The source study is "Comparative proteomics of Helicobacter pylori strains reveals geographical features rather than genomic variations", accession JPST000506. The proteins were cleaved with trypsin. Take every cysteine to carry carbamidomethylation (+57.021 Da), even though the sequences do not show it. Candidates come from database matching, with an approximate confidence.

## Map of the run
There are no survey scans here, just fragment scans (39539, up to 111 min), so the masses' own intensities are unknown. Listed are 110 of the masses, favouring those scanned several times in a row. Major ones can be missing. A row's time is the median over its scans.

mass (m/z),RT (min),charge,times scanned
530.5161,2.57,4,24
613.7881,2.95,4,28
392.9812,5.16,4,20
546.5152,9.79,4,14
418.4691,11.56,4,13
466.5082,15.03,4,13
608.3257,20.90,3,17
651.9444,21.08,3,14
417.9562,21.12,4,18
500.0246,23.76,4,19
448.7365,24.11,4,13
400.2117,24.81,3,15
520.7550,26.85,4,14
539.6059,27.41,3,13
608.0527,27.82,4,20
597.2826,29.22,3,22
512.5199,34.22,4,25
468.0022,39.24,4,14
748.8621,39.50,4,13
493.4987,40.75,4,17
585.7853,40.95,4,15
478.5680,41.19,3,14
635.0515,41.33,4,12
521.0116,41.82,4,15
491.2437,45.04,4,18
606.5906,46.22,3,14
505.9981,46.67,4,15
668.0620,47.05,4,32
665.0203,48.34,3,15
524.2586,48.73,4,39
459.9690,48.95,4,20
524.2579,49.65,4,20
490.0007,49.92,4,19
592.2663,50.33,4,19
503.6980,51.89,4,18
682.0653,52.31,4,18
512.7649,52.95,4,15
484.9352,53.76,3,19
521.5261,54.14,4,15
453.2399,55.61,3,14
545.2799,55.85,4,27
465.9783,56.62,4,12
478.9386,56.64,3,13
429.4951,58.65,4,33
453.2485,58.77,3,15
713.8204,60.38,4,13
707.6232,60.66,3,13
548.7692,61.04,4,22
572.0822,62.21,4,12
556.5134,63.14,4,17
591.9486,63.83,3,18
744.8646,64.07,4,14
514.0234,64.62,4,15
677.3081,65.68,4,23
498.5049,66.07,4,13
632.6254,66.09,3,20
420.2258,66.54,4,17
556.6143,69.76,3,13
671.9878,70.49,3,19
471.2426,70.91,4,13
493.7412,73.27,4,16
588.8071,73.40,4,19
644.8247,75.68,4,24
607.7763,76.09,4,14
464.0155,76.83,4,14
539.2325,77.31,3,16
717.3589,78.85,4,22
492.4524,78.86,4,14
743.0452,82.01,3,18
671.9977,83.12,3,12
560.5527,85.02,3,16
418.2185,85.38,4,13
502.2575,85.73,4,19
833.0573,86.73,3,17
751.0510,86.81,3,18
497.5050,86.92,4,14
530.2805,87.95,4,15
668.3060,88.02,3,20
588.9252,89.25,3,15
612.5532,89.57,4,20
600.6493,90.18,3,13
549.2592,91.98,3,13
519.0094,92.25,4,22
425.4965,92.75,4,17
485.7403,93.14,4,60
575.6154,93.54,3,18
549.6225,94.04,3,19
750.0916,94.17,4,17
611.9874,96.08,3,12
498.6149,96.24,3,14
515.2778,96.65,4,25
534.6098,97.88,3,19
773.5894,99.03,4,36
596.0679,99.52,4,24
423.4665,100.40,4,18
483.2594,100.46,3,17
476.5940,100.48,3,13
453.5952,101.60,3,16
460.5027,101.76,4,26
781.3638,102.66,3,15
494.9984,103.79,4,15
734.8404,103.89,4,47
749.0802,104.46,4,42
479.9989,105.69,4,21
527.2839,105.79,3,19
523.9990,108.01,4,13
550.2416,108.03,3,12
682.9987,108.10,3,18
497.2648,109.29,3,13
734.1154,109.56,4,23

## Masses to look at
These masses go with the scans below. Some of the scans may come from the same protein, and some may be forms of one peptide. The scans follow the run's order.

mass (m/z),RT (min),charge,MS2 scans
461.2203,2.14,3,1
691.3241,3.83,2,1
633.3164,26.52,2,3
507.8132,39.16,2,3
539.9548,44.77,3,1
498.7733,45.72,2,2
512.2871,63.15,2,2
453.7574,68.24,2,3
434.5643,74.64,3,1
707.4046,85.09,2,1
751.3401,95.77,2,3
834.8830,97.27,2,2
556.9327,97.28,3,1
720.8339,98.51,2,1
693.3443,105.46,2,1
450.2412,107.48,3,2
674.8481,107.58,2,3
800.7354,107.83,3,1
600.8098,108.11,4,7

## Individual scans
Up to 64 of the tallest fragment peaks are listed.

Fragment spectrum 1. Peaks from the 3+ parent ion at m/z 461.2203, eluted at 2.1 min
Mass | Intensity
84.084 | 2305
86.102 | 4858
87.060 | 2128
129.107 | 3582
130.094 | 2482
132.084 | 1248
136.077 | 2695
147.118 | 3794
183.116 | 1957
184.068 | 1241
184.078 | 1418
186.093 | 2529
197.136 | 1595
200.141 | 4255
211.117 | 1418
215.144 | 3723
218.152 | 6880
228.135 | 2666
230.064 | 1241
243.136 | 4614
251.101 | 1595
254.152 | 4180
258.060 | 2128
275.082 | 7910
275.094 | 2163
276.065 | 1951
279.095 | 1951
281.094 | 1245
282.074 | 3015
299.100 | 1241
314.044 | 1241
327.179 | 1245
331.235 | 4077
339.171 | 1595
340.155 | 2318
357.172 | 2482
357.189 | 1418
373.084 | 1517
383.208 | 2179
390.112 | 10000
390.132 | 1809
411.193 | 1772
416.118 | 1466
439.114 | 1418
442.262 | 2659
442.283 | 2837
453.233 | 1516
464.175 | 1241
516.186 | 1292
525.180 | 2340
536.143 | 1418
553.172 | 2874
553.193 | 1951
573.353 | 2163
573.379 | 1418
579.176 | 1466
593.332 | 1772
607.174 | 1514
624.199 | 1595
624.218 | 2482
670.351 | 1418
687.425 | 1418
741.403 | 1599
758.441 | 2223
Peptide candidates:
* NCDYAANIEIAK | 99%
From: Proline--tRNA ligase (proS, P56124)
Peaks accounted for: b3+ (390.112), b2+ (275.082), y2+ (218.152), y2-H2O+ (200.141), y3+ (331.235), y1+ (147.118), b4+ (553.172), Imm-Y (136.077), y4-H2O+ (442.262), internal NIE (357.172), a4+ (525.180), y7+ (758.441), y5+ (573.353), b2-NH3+ (258.060), y7-NH3+ (741.403), internal NIE-H2O (339.171), b5+ (624.199), b3-NH3+ (373.084), b5-NH3+ (607.174), b4-NH3+ (536.143), y6-NH3+ (670.351), y6+ (687.425)

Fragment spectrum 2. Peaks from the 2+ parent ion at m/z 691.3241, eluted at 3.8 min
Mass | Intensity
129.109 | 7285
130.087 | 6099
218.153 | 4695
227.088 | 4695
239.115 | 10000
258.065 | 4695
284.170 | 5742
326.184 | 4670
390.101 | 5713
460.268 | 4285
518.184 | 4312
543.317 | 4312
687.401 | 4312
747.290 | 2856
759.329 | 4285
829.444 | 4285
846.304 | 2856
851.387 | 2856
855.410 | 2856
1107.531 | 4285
Peptide candidates:
* NCDYAANIEIAK | 90%
From: Proline--tRNA ligase (proS, P56124)
Peaks accounted for: y1-NH3+ (130.087), b3+ (390.101), y2+ (218.153), y6+ (687.401), y4+ (460.268), y8+ (829.444), y10+ (1107.531)

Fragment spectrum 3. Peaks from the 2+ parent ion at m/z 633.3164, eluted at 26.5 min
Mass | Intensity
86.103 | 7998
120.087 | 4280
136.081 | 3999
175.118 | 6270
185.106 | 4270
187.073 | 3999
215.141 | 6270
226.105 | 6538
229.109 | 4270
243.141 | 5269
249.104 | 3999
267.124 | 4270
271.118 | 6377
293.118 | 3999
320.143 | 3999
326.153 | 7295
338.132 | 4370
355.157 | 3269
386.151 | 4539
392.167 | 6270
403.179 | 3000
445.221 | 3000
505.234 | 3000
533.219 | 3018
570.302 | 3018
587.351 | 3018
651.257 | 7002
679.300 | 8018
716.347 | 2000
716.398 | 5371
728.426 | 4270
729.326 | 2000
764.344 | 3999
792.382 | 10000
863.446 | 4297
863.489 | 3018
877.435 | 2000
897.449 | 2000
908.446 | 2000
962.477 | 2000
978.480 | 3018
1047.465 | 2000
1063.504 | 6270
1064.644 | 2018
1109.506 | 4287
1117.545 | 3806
Peptide candidates:
* MRDFELIGER | 99%
From: Proline--tRNA ligase (proS, P56124)
Peaks accounted for: b6+ (792.382), b5+ (679.300), b2-NH3+ (271.118), y1+ (175.118), y6+ (716.398), b3-NH3+ (386.151), y7+ (863.446), y9-NH3+ (1117.545), b4-NH3+ (533.219), y5-NH3+ (570.302), y5+ (587.351), y8+ (978.480), b3+ (403.179), internal DFEL (505.234), b8+ (962.477)

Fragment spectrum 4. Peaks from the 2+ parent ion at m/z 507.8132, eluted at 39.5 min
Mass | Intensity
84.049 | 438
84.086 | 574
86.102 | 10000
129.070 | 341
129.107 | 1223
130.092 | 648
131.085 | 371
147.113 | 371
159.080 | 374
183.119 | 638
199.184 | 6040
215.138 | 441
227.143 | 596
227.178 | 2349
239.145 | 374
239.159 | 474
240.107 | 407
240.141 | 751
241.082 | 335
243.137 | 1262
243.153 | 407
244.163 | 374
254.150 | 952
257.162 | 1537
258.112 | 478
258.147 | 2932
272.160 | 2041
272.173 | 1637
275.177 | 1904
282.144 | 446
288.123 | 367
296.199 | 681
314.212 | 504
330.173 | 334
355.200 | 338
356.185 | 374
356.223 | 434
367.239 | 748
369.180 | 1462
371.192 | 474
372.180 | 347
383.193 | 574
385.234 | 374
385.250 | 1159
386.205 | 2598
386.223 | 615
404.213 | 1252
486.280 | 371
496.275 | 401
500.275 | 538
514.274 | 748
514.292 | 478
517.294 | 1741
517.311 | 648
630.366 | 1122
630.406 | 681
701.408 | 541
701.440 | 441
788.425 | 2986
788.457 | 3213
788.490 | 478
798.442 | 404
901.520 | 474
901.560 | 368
Peptide candidates:
* LLSAILEQK | 99%
From: Proline--tRNA ligase (proS, P56124)
Peaks accounted for: a2+ (199.184), y7+ (788.457), y2-NH3+ (258.147), y3-H2O+ (386.205), b2+ (227.178), internal LSA (272.160), y2+ (275.177), y4+ (517.294), y2-H2O+ (257.162), internal LE (243.137), y3+ (404.213), b4+ (385.250), y5+ (630.366), internal LSA-H2O (254.150), b4-H2O+ (367.239), b3-H2O+ (296.199), y7-NH3++ (386.223), y6+ (701.408), y4-NH3+ (500.275), b3+ (314.212), internal EQ (258.112), internal LEQ (371.192), y8+ (901.520), internal LE-CO (215.138), internal ILE (356.223), internal SA (159.080), internal SA-CO (131.085), y1+ (147.113)

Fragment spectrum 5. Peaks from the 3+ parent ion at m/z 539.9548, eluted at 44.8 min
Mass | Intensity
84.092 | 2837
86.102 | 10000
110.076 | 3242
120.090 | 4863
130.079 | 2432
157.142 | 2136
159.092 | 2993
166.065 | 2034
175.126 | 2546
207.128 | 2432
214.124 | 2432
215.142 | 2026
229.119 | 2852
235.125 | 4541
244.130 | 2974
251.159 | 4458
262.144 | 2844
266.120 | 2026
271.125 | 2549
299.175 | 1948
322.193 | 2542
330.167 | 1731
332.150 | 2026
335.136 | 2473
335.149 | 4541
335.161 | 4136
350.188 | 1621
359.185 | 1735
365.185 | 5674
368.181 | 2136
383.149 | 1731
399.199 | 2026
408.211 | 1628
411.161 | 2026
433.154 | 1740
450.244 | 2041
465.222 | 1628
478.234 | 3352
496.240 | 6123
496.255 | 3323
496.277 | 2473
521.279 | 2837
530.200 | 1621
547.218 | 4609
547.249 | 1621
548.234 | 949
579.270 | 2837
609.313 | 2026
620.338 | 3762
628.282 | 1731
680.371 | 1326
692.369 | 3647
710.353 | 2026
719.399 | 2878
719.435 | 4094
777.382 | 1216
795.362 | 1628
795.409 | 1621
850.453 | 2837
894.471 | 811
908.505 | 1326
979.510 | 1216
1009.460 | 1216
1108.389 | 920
Peptide candidates:
* LHNMLTLDALPHDK | 99%
From: RelA/SpoT family protein (F7218_07255, A0A7K1P1Q0)
Peaks accounted for: b4+ (496.240), b3+ (365.185), b2+ (251.159), b6-H2O+ (692.369), b4-H2O+ (478.234), y4+ (496.255), y2-H2O+ (244.130), y2+ (262.144), y9-H2O++ (496.277), y3+ (399.199), b5+ (609.313), b6+ (710.353), internal TLD (330.167), internal HNM (383.149), y7+ (795.409), y6+ (680.371), y8+ (908.505), y7-H2O+ (777.382)

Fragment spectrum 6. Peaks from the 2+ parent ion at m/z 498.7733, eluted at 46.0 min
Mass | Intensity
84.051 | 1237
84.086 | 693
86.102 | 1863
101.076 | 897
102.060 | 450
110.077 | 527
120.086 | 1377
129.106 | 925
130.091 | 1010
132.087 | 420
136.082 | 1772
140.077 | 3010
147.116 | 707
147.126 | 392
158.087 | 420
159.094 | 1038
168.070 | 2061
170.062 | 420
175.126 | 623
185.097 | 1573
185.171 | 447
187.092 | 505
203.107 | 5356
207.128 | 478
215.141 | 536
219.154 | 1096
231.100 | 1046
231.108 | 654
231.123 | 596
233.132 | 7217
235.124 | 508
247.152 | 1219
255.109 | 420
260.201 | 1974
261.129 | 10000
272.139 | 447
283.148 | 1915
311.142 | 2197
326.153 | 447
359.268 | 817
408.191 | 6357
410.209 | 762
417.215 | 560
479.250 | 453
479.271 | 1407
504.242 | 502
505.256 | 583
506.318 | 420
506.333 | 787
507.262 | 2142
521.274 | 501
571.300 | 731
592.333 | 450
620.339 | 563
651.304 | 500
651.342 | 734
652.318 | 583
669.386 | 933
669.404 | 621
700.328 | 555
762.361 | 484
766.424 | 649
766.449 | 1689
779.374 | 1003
Peptide candidates:
* TEPYFVLK | 99%
From: Proline--tRNA ligase (proS, P56124)
Peaks accounted for: a2+ (203.107), y2+ (260.201), y6+ (766.449), b2+ (231.100), y1-NH3+ (130.091), y1-H2O+ (129.106), y3+ (359.268), y4+ (506.333), y1+ (147.116), y5+ (669.404)

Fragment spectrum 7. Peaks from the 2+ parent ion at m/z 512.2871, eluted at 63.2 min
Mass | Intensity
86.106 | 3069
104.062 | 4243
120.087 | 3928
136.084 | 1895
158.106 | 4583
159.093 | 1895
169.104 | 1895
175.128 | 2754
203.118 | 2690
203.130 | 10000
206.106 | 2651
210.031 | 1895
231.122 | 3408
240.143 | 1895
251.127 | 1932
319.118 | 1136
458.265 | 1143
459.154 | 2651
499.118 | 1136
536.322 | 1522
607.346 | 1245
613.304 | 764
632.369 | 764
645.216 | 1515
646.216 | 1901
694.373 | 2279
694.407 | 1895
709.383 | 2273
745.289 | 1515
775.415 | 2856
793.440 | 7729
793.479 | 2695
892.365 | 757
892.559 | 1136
Peptide candidates:
* MVVSALTFR | 99%
From: RelA/SpoT family protein (F7218_07255, A0A7K1P1Q0)
Peaks accounted for: y7+ (793.440), b2+ (231.122), y7-H2O+ (775.415), a2+ (203.118), y6+ (694.373), y4+ (536.322), y5+ (607.346), y8+ (892.559)

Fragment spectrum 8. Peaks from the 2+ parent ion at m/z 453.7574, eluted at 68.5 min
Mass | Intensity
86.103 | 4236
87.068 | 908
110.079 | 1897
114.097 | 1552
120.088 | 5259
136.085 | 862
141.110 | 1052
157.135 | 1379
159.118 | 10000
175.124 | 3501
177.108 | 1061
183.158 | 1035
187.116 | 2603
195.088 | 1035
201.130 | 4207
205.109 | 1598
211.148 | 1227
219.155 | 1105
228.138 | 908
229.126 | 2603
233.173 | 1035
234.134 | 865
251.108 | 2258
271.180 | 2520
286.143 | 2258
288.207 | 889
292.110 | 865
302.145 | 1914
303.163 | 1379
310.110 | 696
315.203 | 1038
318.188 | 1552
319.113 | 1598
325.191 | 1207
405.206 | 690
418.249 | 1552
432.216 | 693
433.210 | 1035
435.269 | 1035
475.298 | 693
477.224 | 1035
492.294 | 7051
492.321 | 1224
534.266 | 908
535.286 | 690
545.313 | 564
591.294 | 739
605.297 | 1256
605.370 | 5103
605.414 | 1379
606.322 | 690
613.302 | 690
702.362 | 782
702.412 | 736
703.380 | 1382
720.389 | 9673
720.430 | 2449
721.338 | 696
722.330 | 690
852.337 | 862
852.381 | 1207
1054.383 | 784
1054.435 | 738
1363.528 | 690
Peptide candidates:
* SVDIGFLR | 99%
From: RelA/SpoT family protein (F7218_07255, A0A7K1P1Q0)
Peaks accounted for: a2+ (159.118), y6+ (720.389), y4+ (492.294), y5+ (605.370), y1+ (175.124), y2-NH3+ (271.180), internal DIG (286.143), b3+ (302.145), y3-NH3+ (418.249), y6-NH3+ (703.380), internal DIGF (433.210), y3+ (435.269), y2+ (288.207), y6-H2O+ (702.412)

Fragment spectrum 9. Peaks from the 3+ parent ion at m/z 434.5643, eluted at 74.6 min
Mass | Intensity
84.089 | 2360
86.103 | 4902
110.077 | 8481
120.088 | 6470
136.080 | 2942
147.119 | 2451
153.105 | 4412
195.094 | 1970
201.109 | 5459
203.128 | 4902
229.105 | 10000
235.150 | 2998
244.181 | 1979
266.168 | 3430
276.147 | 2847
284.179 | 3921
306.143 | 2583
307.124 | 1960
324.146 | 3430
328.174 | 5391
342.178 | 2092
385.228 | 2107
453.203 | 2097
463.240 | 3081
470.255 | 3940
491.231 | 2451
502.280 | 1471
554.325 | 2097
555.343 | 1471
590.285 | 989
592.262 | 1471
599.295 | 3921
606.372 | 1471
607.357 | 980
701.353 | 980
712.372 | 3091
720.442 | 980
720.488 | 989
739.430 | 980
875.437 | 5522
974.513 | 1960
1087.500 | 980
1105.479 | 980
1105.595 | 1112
Peptide candidates:
* VPMVYIEWHK | 99%
From: RelA/SpoT family protein (F7218_07255, A0A7K1P1Q0)
Peaks accounted for: y6+ (875.437), b3+ (328.174), y3+ (470.255), y2+ (284.179), y4+ (599.295), y5+ (712.372), internal PMVY (491.231), y7+ (974.513), b5+ (590.285), y8-H2O+ (1087.500)

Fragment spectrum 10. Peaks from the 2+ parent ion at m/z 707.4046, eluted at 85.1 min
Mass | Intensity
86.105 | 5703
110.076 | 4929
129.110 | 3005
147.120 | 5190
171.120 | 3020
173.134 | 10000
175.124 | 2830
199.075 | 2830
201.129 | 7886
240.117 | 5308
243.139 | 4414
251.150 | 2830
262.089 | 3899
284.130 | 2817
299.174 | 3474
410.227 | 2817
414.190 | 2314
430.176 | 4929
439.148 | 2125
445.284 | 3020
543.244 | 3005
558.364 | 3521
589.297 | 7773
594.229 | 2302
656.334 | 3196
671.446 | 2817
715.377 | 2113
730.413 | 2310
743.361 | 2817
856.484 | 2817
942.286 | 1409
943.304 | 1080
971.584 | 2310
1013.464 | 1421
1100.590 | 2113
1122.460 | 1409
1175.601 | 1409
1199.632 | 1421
Peptide candidates:
* SILEYHLIGQIK | 99%
From: Protein NO VEIN C-terminal domain-containing protein (BB406_02200, A0AAE5NZV9)
Peaks accounted for: a2+ (173.134), b2+ (201.129), internal EYH (430.176), y5+ (558.364), internal IGQ (299.174), y4+ (445.284), y6+ (671.446), b6+ (743.361), b7+ (856.484), y8+ (971.584), a6+ (715.377), y9+ (1100.590)

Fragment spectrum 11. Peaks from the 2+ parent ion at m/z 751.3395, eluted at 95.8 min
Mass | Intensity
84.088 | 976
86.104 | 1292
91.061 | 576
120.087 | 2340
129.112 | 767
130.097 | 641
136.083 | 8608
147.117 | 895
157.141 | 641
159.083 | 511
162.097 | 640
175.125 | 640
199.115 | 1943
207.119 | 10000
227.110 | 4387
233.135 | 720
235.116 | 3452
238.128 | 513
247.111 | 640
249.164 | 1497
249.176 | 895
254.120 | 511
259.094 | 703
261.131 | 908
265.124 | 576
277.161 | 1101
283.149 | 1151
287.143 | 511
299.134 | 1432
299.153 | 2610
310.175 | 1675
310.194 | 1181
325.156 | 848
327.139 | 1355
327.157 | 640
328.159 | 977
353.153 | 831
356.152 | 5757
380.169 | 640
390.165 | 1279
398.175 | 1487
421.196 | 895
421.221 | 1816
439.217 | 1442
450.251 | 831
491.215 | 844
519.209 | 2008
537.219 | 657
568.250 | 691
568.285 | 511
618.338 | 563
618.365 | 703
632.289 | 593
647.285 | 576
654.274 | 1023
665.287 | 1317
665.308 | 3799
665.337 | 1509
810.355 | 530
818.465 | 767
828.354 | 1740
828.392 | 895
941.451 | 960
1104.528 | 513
Peptide candidates:
* SFYYIYPEEYK | 99%
From: RelA/SpoT family protein (F7218_07255, A0A7K1P1Q0)
Peaks accounted for: a2+ (207.119), y5+ (665.308), b2+ (235.116), internal YPEE (519.209), y2+ (310.175), b3+ (398.175), y3+ (439.217), internal YPE (390.165), y7+ (941.451), y1+ (147.117), y3-H2O+ (421.196), y6+ (828.392), y4+ (568.250), b3-H2O+ (380.169), y5-H2O+ (647.285), y6-H2O+ (810.355), y8+ (1104.528)

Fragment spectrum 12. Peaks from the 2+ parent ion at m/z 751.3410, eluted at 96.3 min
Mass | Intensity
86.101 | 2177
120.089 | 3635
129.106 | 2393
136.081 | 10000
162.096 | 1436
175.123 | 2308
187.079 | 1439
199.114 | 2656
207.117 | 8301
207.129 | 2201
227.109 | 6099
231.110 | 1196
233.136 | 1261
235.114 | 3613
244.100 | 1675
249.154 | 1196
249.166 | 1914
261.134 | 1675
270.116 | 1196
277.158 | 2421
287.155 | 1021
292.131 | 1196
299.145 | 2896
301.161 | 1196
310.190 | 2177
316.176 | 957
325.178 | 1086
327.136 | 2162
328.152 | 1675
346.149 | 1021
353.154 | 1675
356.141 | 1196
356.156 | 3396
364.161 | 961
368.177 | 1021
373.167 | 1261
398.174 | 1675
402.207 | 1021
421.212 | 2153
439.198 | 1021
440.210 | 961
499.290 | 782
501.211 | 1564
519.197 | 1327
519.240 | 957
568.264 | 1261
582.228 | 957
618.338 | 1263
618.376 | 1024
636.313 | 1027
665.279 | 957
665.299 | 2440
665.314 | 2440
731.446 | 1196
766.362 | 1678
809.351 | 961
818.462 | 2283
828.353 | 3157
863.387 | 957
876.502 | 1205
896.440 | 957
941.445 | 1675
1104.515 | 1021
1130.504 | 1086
Same precursor as scan 11. Recurring here: scan 11's b2+, b3+, y4+, y5+, y7+ and y8+.
Peptide candidates:
* SFYYIYPEEYK | 99%
From: RelA/SpoT family protein (F7218_07255, A0A7K1P1Q0)
Peaks accounted for: a2+ (207.117), b2+ (235.114), y6+ (828.353), y5+ (665.314), y3-H2O+ (421.212), b3+ (398.174), y7+ (941.445), y4+ (568.264), internal PEE (356.141), y8+ (1104.515)

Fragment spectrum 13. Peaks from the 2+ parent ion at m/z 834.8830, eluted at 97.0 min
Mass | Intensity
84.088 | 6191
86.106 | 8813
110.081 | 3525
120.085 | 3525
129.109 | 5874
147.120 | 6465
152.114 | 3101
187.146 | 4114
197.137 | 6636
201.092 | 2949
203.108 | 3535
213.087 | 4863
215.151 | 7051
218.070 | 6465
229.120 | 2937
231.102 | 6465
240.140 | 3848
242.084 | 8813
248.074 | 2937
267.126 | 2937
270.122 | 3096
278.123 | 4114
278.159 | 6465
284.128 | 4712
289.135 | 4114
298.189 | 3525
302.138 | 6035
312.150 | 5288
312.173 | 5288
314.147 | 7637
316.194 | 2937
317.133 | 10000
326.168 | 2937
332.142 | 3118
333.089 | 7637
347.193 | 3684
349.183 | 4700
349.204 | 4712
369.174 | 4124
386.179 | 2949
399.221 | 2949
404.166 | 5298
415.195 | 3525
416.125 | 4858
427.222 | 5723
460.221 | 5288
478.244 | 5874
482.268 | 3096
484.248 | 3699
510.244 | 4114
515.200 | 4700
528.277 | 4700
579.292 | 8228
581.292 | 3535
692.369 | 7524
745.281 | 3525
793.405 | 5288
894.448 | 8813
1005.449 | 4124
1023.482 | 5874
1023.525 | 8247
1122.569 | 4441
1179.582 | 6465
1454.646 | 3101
Peptide candidates:
* LTDCGVETTLTEAMK | 99%
From: RelA/SpoT family protein (F7218_07255, A0A7K1P1Q0)
Peaks accounted for: y8+ (894.448), y5+ (579.292), internal DCG (333.089), y6+ (692.369), y2+ (278.159), y11+ (1179.582), internal TEA (302.138), y4+ (478.244), y9+ (1023.482), b3-H2O+ (312.150), y4-H2O+ (460.221), y7+ (793.405), internal TEA-H2O (284.128), y3+ (349.183), y10+ (1122.569), a2+ (187.146), y11-H2O++ (581.292), internal ETT (332.142), y13+ (1454.646)

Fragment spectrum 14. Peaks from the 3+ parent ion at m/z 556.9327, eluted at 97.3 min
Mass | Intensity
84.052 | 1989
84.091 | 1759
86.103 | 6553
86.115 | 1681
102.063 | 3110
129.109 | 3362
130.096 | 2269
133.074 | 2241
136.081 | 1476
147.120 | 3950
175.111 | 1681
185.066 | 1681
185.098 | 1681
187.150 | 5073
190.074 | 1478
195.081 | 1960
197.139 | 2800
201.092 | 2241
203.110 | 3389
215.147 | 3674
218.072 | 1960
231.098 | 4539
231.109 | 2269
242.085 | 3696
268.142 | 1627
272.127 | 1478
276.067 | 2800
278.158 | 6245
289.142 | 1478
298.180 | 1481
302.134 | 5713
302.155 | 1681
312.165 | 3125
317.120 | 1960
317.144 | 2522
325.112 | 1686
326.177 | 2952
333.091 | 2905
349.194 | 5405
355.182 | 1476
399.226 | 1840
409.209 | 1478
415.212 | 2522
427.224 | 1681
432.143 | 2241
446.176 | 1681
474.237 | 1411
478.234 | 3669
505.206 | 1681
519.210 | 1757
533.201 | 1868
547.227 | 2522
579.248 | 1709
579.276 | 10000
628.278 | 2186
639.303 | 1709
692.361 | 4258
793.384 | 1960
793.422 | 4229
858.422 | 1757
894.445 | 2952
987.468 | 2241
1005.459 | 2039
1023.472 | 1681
The same neutral mass as scan 13, at another charge and at about the same time. Recurring here: that scan's y2+, y4+, y6+, y7+, y8+ and y9+.
Peptide candidates:
* LTDCGVETTLTEAMK | 98%
From: RelA/SpoT family protein (F7218_07255, A0A7K1P1Q0)
Peaks accounted for: y5+ (579.276), y2+ (278.158), internal TEA (302.134), y3+ (349.194), a2+ (187.150), y6+ (692.361), y7+ (793.422), b2+ (215.147), y4+ (478.234), b3-H2O+ (312.165), y8+ (894.445), internal DCG (333.091), b5+ (547.227), y4-NH3++ (231.109), b6-H2O+ (628.278), y9-H2O+ (1005.459), internal CGVE (446.176), y9+ (1023.472)

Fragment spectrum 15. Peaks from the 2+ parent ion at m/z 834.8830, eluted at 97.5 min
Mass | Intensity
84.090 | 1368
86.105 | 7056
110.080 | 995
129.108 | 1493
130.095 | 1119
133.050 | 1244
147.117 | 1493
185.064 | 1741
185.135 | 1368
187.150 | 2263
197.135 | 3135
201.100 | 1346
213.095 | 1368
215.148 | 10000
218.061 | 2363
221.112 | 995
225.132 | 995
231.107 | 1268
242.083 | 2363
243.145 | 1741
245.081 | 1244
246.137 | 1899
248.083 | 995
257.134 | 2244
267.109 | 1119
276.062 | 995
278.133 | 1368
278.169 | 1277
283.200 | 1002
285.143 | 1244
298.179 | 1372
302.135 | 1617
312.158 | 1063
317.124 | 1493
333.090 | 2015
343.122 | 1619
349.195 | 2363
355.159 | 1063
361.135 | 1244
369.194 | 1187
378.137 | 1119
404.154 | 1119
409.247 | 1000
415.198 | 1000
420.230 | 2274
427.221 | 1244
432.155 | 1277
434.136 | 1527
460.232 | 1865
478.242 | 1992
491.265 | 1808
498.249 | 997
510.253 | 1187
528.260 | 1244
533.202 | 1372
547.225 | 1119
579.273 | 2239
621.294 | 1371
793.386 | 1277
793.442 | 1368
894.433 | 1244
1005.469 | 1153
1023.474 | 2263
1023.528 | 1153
The same precursor as scan 13. Recurring here: scan 13's y4+, y7+ and y8+.
Peptide candidates:
* LTDCGVETTLTEAMK | 99%
From: RelA/SpoT family protein (F7218_07255, A0A7K1P1Q0)
Peaks accounted for: b2+ (215.148), b2-H2O+ (197.135), y3+ (349.195), a2+ (187.150), y5+ (579.273), internal DCG (333.090), y4+ (478.242), y4-H2O+ (460.232), internal TEA (302.135), internal TDCG (434.136), y1+ (147.117), internal DCGV (432.155), y7+ (793.386), y8+ (894.433), y9-H2O+ (1005.469), y9+ (1023.528), b5+ (547.225), b3-H2O+ (312.158)

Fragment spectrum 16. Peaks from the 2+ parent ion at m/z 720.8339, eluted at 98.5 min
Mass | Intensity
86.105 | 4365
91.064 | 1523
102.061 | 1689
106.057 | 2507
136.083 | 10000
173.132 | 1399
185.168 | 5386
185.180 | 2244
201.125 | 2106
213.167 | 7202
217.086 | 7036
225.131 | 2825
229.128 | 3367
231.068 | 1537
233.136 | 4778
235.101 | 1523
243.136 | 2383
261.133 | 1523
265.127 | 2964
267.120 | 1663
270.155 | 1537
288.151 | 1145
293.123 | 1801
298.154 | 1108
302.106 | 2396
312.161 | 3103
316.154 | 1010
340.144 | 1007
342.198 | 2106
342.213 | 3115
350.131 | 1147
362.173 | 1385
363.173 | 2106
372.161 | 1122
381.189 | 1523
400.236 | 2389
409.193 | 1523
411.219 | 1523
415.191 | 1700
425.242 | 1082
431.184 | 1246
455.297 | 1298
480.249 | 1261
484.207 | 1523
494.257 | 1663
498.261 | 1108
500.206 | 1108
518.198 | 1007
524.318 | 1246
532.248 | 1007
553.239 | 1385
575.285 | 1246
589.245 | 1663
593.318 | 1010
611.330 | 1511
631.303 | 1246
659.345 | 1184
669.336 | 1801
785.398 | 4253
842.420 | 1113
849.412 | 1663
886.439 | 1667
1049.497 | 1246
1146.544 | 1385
Peptide candidates:
* IVELSSLDDAYES | 90%
From: RelA/SpoT family protein (F7218_07255, A0A7K1P1Q0)
Peaks accounted for: b2+ (213.167), y2-H2O+ (217.086), a2+ (185.168), b3+ (342.198), y2+ (235.101), b6-H2O+ (611.330), b4+ (455.297), b5-H2O+ (524.318)

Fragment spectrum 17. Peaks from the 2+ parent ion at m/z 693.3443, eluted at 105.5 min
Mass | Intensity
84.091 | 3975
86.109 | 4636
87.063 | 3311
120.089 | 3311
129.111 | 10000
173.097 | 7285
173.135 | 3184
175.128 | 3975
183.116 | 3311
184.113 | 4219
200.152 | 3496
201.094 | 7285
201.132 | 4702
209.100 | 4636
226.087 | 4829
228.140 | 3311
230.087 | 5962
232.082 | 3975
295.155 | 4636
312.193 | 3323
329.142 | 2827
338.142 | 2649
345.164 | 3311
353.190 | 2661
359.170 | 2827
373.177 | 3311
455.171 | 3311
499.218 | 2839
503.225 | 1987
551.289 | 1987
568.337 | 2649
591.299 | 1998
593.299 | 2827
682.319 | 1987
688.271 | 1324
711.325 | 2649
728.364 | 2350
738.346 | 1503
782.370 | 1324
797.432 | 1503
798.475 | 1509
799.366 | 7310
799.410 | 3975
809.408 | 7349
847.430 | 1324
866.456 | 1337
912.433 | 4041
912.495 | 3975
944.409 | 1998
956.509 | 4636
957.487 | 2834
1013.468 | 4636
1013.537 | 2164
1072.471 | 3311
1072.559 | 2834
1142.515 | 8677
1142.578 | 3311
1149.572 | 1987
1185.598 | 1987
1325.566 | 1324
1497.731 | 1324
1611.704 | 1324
Peptide candidates:
* DKETLACFFVR | 90%
From: Proline--tRNA ligase (proS, P56124)
Peaks accounted for: y6+ (799.410), y7+ (912.495), b3+ (373.177), y9+ (1142.578), y4+ (568.337), y5-NH3+ (711.325), y5+ (728.364), y8+ (1013.537), y6-NH3+ (782.370)

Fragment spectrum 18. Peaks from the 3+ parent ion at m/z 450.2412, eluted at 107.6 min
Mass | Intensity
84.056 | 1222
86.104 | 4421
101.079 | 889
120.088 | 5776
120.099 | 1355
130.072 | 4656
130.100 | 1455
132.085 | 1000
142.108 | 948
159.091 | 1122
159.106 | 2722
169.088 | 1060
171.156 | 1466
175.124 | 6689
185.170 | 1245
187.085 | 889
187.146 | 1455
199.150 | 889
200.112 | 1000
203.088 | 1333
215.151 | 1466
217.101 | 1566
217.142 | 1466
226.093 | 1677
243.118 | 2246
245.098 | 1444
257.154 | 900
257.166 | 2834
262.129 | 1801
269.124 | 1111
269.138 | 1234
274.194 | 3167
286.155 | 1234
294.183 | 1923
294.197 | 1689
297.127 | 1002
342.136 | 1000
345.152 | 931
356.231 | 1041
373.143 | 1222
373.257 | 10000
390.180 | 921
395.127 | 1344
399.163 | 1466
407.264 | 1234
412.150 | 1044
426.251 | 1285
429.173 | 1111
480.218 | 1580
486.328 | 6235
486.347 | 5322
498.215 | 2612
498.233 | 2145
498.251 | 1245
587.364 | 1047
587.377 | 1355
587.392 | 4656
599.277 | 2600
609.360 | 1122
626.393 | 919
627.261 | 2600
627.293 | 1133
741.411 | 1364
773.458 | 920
Peptide candidates:
* FNQADWTIVVR | 99%
From: NADH-ubiquinone oxidoreductase subunit E (AA973_05730, A0A024C3Q2)
Peaks accounted for: y3+ (373.257), y1+ (175.124), y4+ (486.347), y5+ (587.392), y2+ (274.194), y2-NH3+ (257.166), b2+ (262.129), y5++ (294.197), b2-NH3+ (245.098), b3-NH3+ (373.143), Imm-W (159.091), internal NQAD (429.173), y3-NH3+ (356.231), b3+ (390.180), y6+ (773.458)

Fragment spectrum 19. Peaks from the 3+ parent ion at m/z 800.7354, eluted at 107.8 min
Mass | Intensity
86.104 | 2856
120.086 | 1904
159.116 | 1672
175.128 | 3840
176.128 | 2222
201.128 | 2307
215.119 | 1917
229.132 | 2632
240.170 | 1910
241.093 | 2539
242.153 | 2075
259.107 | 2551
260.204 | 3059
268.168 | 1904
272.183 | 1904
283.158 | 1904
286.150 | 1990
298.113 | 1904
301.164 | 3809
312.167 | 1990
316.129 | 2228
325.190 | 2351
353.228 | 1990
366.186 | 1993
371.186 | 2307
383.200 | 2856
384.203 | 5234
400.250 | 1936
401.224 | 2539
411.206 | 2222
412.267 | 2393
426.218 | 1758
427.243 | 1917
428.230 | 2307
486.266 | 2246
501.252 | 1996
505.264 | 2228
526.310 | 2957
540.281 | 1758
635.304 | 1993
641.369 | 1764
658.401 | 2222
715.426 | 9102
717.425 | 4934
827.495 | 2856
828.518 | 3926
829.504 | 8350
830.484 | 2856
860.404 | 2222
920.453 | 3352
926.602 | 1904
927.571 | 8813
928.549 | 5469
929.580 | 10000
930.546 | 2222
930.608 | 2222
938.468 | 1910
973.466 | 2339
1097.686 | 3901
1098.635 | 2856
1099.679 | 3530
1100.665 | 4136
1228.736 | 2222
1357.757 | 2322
Peptide candidates:
* VSVISHNNSLQTFLDNQQDLK | 90%
From: Flagellar hook-length control protein FliK (F7218_06495, A0A7K1P1B0)
Peaks accounted for: b9-H2O+ (920.453), y2+ (260.204), y8+ (973.466), y4-NH3+ (486.266), y7+ (860.404), b6++ (312.167), b9+ (938.468), b3-H2O+ (268.168), b8++ (426.218), a2+ (159.116)

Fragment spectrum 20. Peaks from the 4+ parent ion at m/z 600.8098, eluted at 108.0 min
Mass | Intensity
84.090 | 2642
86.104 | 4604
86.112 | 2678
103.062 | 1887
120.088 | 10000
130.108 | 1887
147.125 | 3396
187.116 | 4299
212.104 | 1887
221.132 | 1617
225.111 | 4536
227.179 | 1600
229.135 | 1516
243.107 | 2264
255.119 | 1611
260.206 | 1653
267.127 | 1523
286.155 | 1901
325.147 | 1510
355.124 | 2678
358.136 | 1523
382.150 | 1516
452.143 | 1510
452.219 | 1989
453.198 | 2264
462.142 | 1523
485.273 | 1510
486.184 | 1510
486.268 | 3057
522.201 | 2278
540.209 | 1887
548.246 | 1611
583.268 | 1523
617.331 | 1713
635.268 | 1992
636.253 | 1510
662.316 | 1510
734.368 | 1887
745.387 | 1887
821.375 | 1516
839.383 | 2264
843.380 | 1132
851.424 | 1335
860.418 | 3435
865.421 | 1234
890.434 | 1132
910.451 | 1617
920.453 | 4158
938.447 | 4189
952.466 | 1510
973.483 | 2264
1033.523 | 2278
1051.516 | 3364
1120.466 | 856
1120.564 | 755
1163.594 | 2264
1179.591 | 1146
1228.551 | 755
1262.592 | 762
Same neutral mass as scan 19, in a different charge state and at about the same time. The peaks in common include scan 19's b9+, y2+, y7+ and y8+.
Peptide candidates:
* VSVISHNNSLQTFLDNQQDLK | 90%
From: Flagellar hook-length control protein FliK (F7218_06495, A0A7K1P1B0)
Peaks accounted for: b9+ (938.447), b9-H2O+ (920.453), y7+ (860.418), b10+ (1051.516), y4-NH3+ (486.268), b10-H2O+ (1033.523), y8+ (973.483), internal ISHN (452.219), y6+ (745.387), y2+ (260.206), a9+ (910.451), internal DNQ (358.136), y4-H2O+ (485.273), internal DNQQ (486.184), b8+ (851.424), b11+ (1179.591), y7-NH3+ (843.380), b12-H2O+ (1262.592), y9+ (1120.564)

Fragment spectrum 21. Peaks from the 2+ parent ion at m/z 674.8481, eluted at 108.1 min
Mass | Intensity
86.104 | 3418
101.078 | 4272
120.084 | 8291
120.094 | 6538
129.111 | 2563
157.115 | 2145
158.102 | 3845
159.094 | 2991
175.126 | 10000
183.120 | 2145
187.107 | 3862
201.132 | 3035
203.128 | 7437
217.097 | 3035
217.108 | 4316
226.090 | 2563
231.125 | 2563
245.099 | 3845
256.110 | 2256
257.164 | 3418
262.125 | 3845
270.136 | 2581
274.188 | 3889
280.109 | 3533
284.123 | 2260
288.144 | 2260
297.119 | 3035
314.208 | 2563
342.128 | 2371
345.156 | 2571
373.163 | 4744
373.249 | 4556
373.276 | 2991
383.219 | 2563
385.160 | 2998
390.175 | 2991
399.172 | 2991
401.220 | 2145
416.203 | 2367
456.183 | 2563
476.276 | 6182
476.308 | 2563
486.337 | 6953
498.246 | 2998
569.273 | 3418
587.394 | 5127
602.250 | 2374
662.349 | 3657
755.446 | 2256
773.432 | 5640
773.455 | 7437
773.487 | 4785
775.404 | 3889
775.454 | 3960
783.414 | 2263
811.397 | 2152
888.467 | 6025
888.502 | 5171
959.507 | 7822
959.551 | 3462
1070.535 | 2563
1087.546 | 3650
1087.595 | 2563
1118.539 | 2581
Same neutral mass as scan 18, at another charge and at about the same time. Recurring here: that scan's b2+, b3+, y2+, y3+, y4+, y5+ and y6+.
Peptide candidates:
* FNQADWTIVVR | 99%
From: NADH-ubiquinone oxidoreductase subunit E (AA973_05730, A0A024C3Q2)
Peaks accounted for: Imm-F (120.084), y6+ (773.455), y4+ (486.337), y7+ (888.502), y5+ (587.394), b3-NH3+ (373.163), y3+ (373.249), y2+ (274.188), b2-NH3+ (245.099), b2+ (262.125), y8+ (959.551), y2-NH3+ (257.164), Imm-W (159.094), b3+ (390.175), Imm-R (129.111), internal TIV (314.208), y9-NH3+ (1070.535), y9+ (1087.595), y6-H2O+ (755.446), internal WTI (401.220)

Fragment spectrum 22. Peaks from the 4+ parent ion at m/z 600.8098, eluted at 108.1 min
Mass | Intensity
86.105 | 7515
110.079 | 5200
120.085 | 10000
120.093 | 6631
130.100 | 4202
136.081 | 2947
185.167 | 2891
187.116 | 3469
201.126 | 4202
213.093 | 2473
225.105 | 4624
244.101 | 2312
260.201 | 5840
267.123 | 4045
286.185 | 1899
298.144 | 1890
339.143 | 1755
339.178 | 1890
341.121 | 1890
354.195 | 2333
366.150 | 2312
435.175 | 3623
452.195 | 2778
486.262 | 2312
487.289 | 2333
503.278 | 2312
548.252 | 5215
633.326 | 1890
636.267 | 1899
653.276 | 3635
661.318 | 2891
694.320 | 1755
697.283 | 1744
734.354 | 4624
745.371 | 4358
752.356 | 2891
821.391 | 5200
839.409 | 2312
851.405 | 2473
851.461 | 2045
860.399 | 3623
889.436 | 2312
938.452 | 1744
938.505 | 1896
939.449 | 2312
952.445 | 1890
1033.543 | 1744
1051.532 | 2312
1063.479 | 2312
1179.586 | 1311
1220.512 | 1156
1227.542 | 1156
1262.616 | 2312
The same precursor as scan 20 and at about the same time. Shared peaks include that scan's b9+, b10+, b11+, y2+, y6+ and y7+.
Peptide candidates:
* VSVISHNNSLQTFLDNQQDLK | 99%
From: Flagellar hook-length control protein FliK (F7218_06495, A0A7K1P1B0)
Peaks accounted for: y2+ (260.201), y6+ (745.371), y7+ (860.399), internal HNN (366.150), y4-NH3+ (486.262), y4+ (503.278), y15++ (889.436), b10+ (1051.532), b12-H2O+ (1262.616), b8+ (851.461), b3+ (286.185), internal SHN (339.143), b9+ (938.452), b10-H2O+ (1033.543), b11+ (1179.586)

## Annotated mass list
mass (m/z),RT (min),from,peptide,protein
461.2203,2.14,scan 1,NCDYAANIEIAK,proS
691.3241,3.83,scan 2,NCDYAANIEIAK,proS
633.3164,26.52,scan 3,MRDFELIGER,proS
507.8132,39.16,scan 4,LLSAILEQK,proS
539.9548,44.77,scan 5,LHNMLTLDALPHDK,RelA/SpoT family protein (A0A7K1P1Q0)
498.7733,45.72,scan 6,TEPYFVLK,proS
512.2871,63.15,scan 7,MVVSALTFR,RelA/SpoT family protein (A0A7K1P1Q0)
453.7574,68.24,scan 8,SVDIGFLR,RelA/SpoT family protein (A0A7K1P1Q0)
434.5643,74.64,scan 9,VPMVYIEWHK,RelA/SpoT family protein (A0A7K1P1Q0)
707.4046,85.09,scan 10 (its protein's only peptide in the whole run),SILEYHLIGQIK,Protein NO VEIN C-terminal domain-containing protein (A0AAE5NZV9) (rests on one peptide)
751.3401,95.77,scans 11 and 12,SFYYIYPEEYK,RelA/SpoT family protein (A0A7K1P1Q0)
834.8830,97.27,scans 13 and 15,LTDCGVETTLTEAMK,RelA/SpoT family protein (A0A7K1P1Q0)
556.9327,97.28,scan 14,LTDCGVETTLTEAMK,RelA/SpoT family protein (A0A7K1P1Q0)
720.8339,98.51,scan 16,IVELSSLDDAYES,RelA/SpoT family protein (A0A7K1P1Q0)
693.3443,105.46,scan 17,DKETLACFFVR,proS
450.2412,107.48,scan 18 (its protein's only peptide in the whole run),FNQADWTIVVR,NADH-ubiquinone oxidoreductase subunit E (A0A024C3Q2) (rests on one peptide)
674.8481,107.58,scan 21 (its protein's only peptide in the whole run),FNQADWTIVVR,NADH-ubiquinone oxidoreductase subunit E (A0A024C3Q2) (rests on one peptide)
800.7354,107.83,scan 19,VSVISHNNSLQTFLDNQQDLK,Flagellar hook-length control protein FliK (A0A7K1P1B0)
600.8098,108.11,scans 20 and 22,VSVISHNNSLQTFLDNQQDLK,Flagellar hook-length control protein FliK (A0A7K1P1B0)

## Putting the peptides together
- Scans 1, 2, 3, 4, 6 and 17: 5 peptides of Proline--tRNA ligase (proS, P56124). These scans cover residues 226-237, 272-279, 289-299, 456-464 and 524-533 of its 577 residues.
- Scans 5, 7, 8, 9, 11, 12, 13, 14, 15 and 16: 7 peptides of RelA/SpoT family protein (F7218_07255, A0A7K1P1Q0). These scans cover residues 7-14, 139-147, 168-181, 213-223, 544-558, 679-688 and 763-775 of its 775 residues.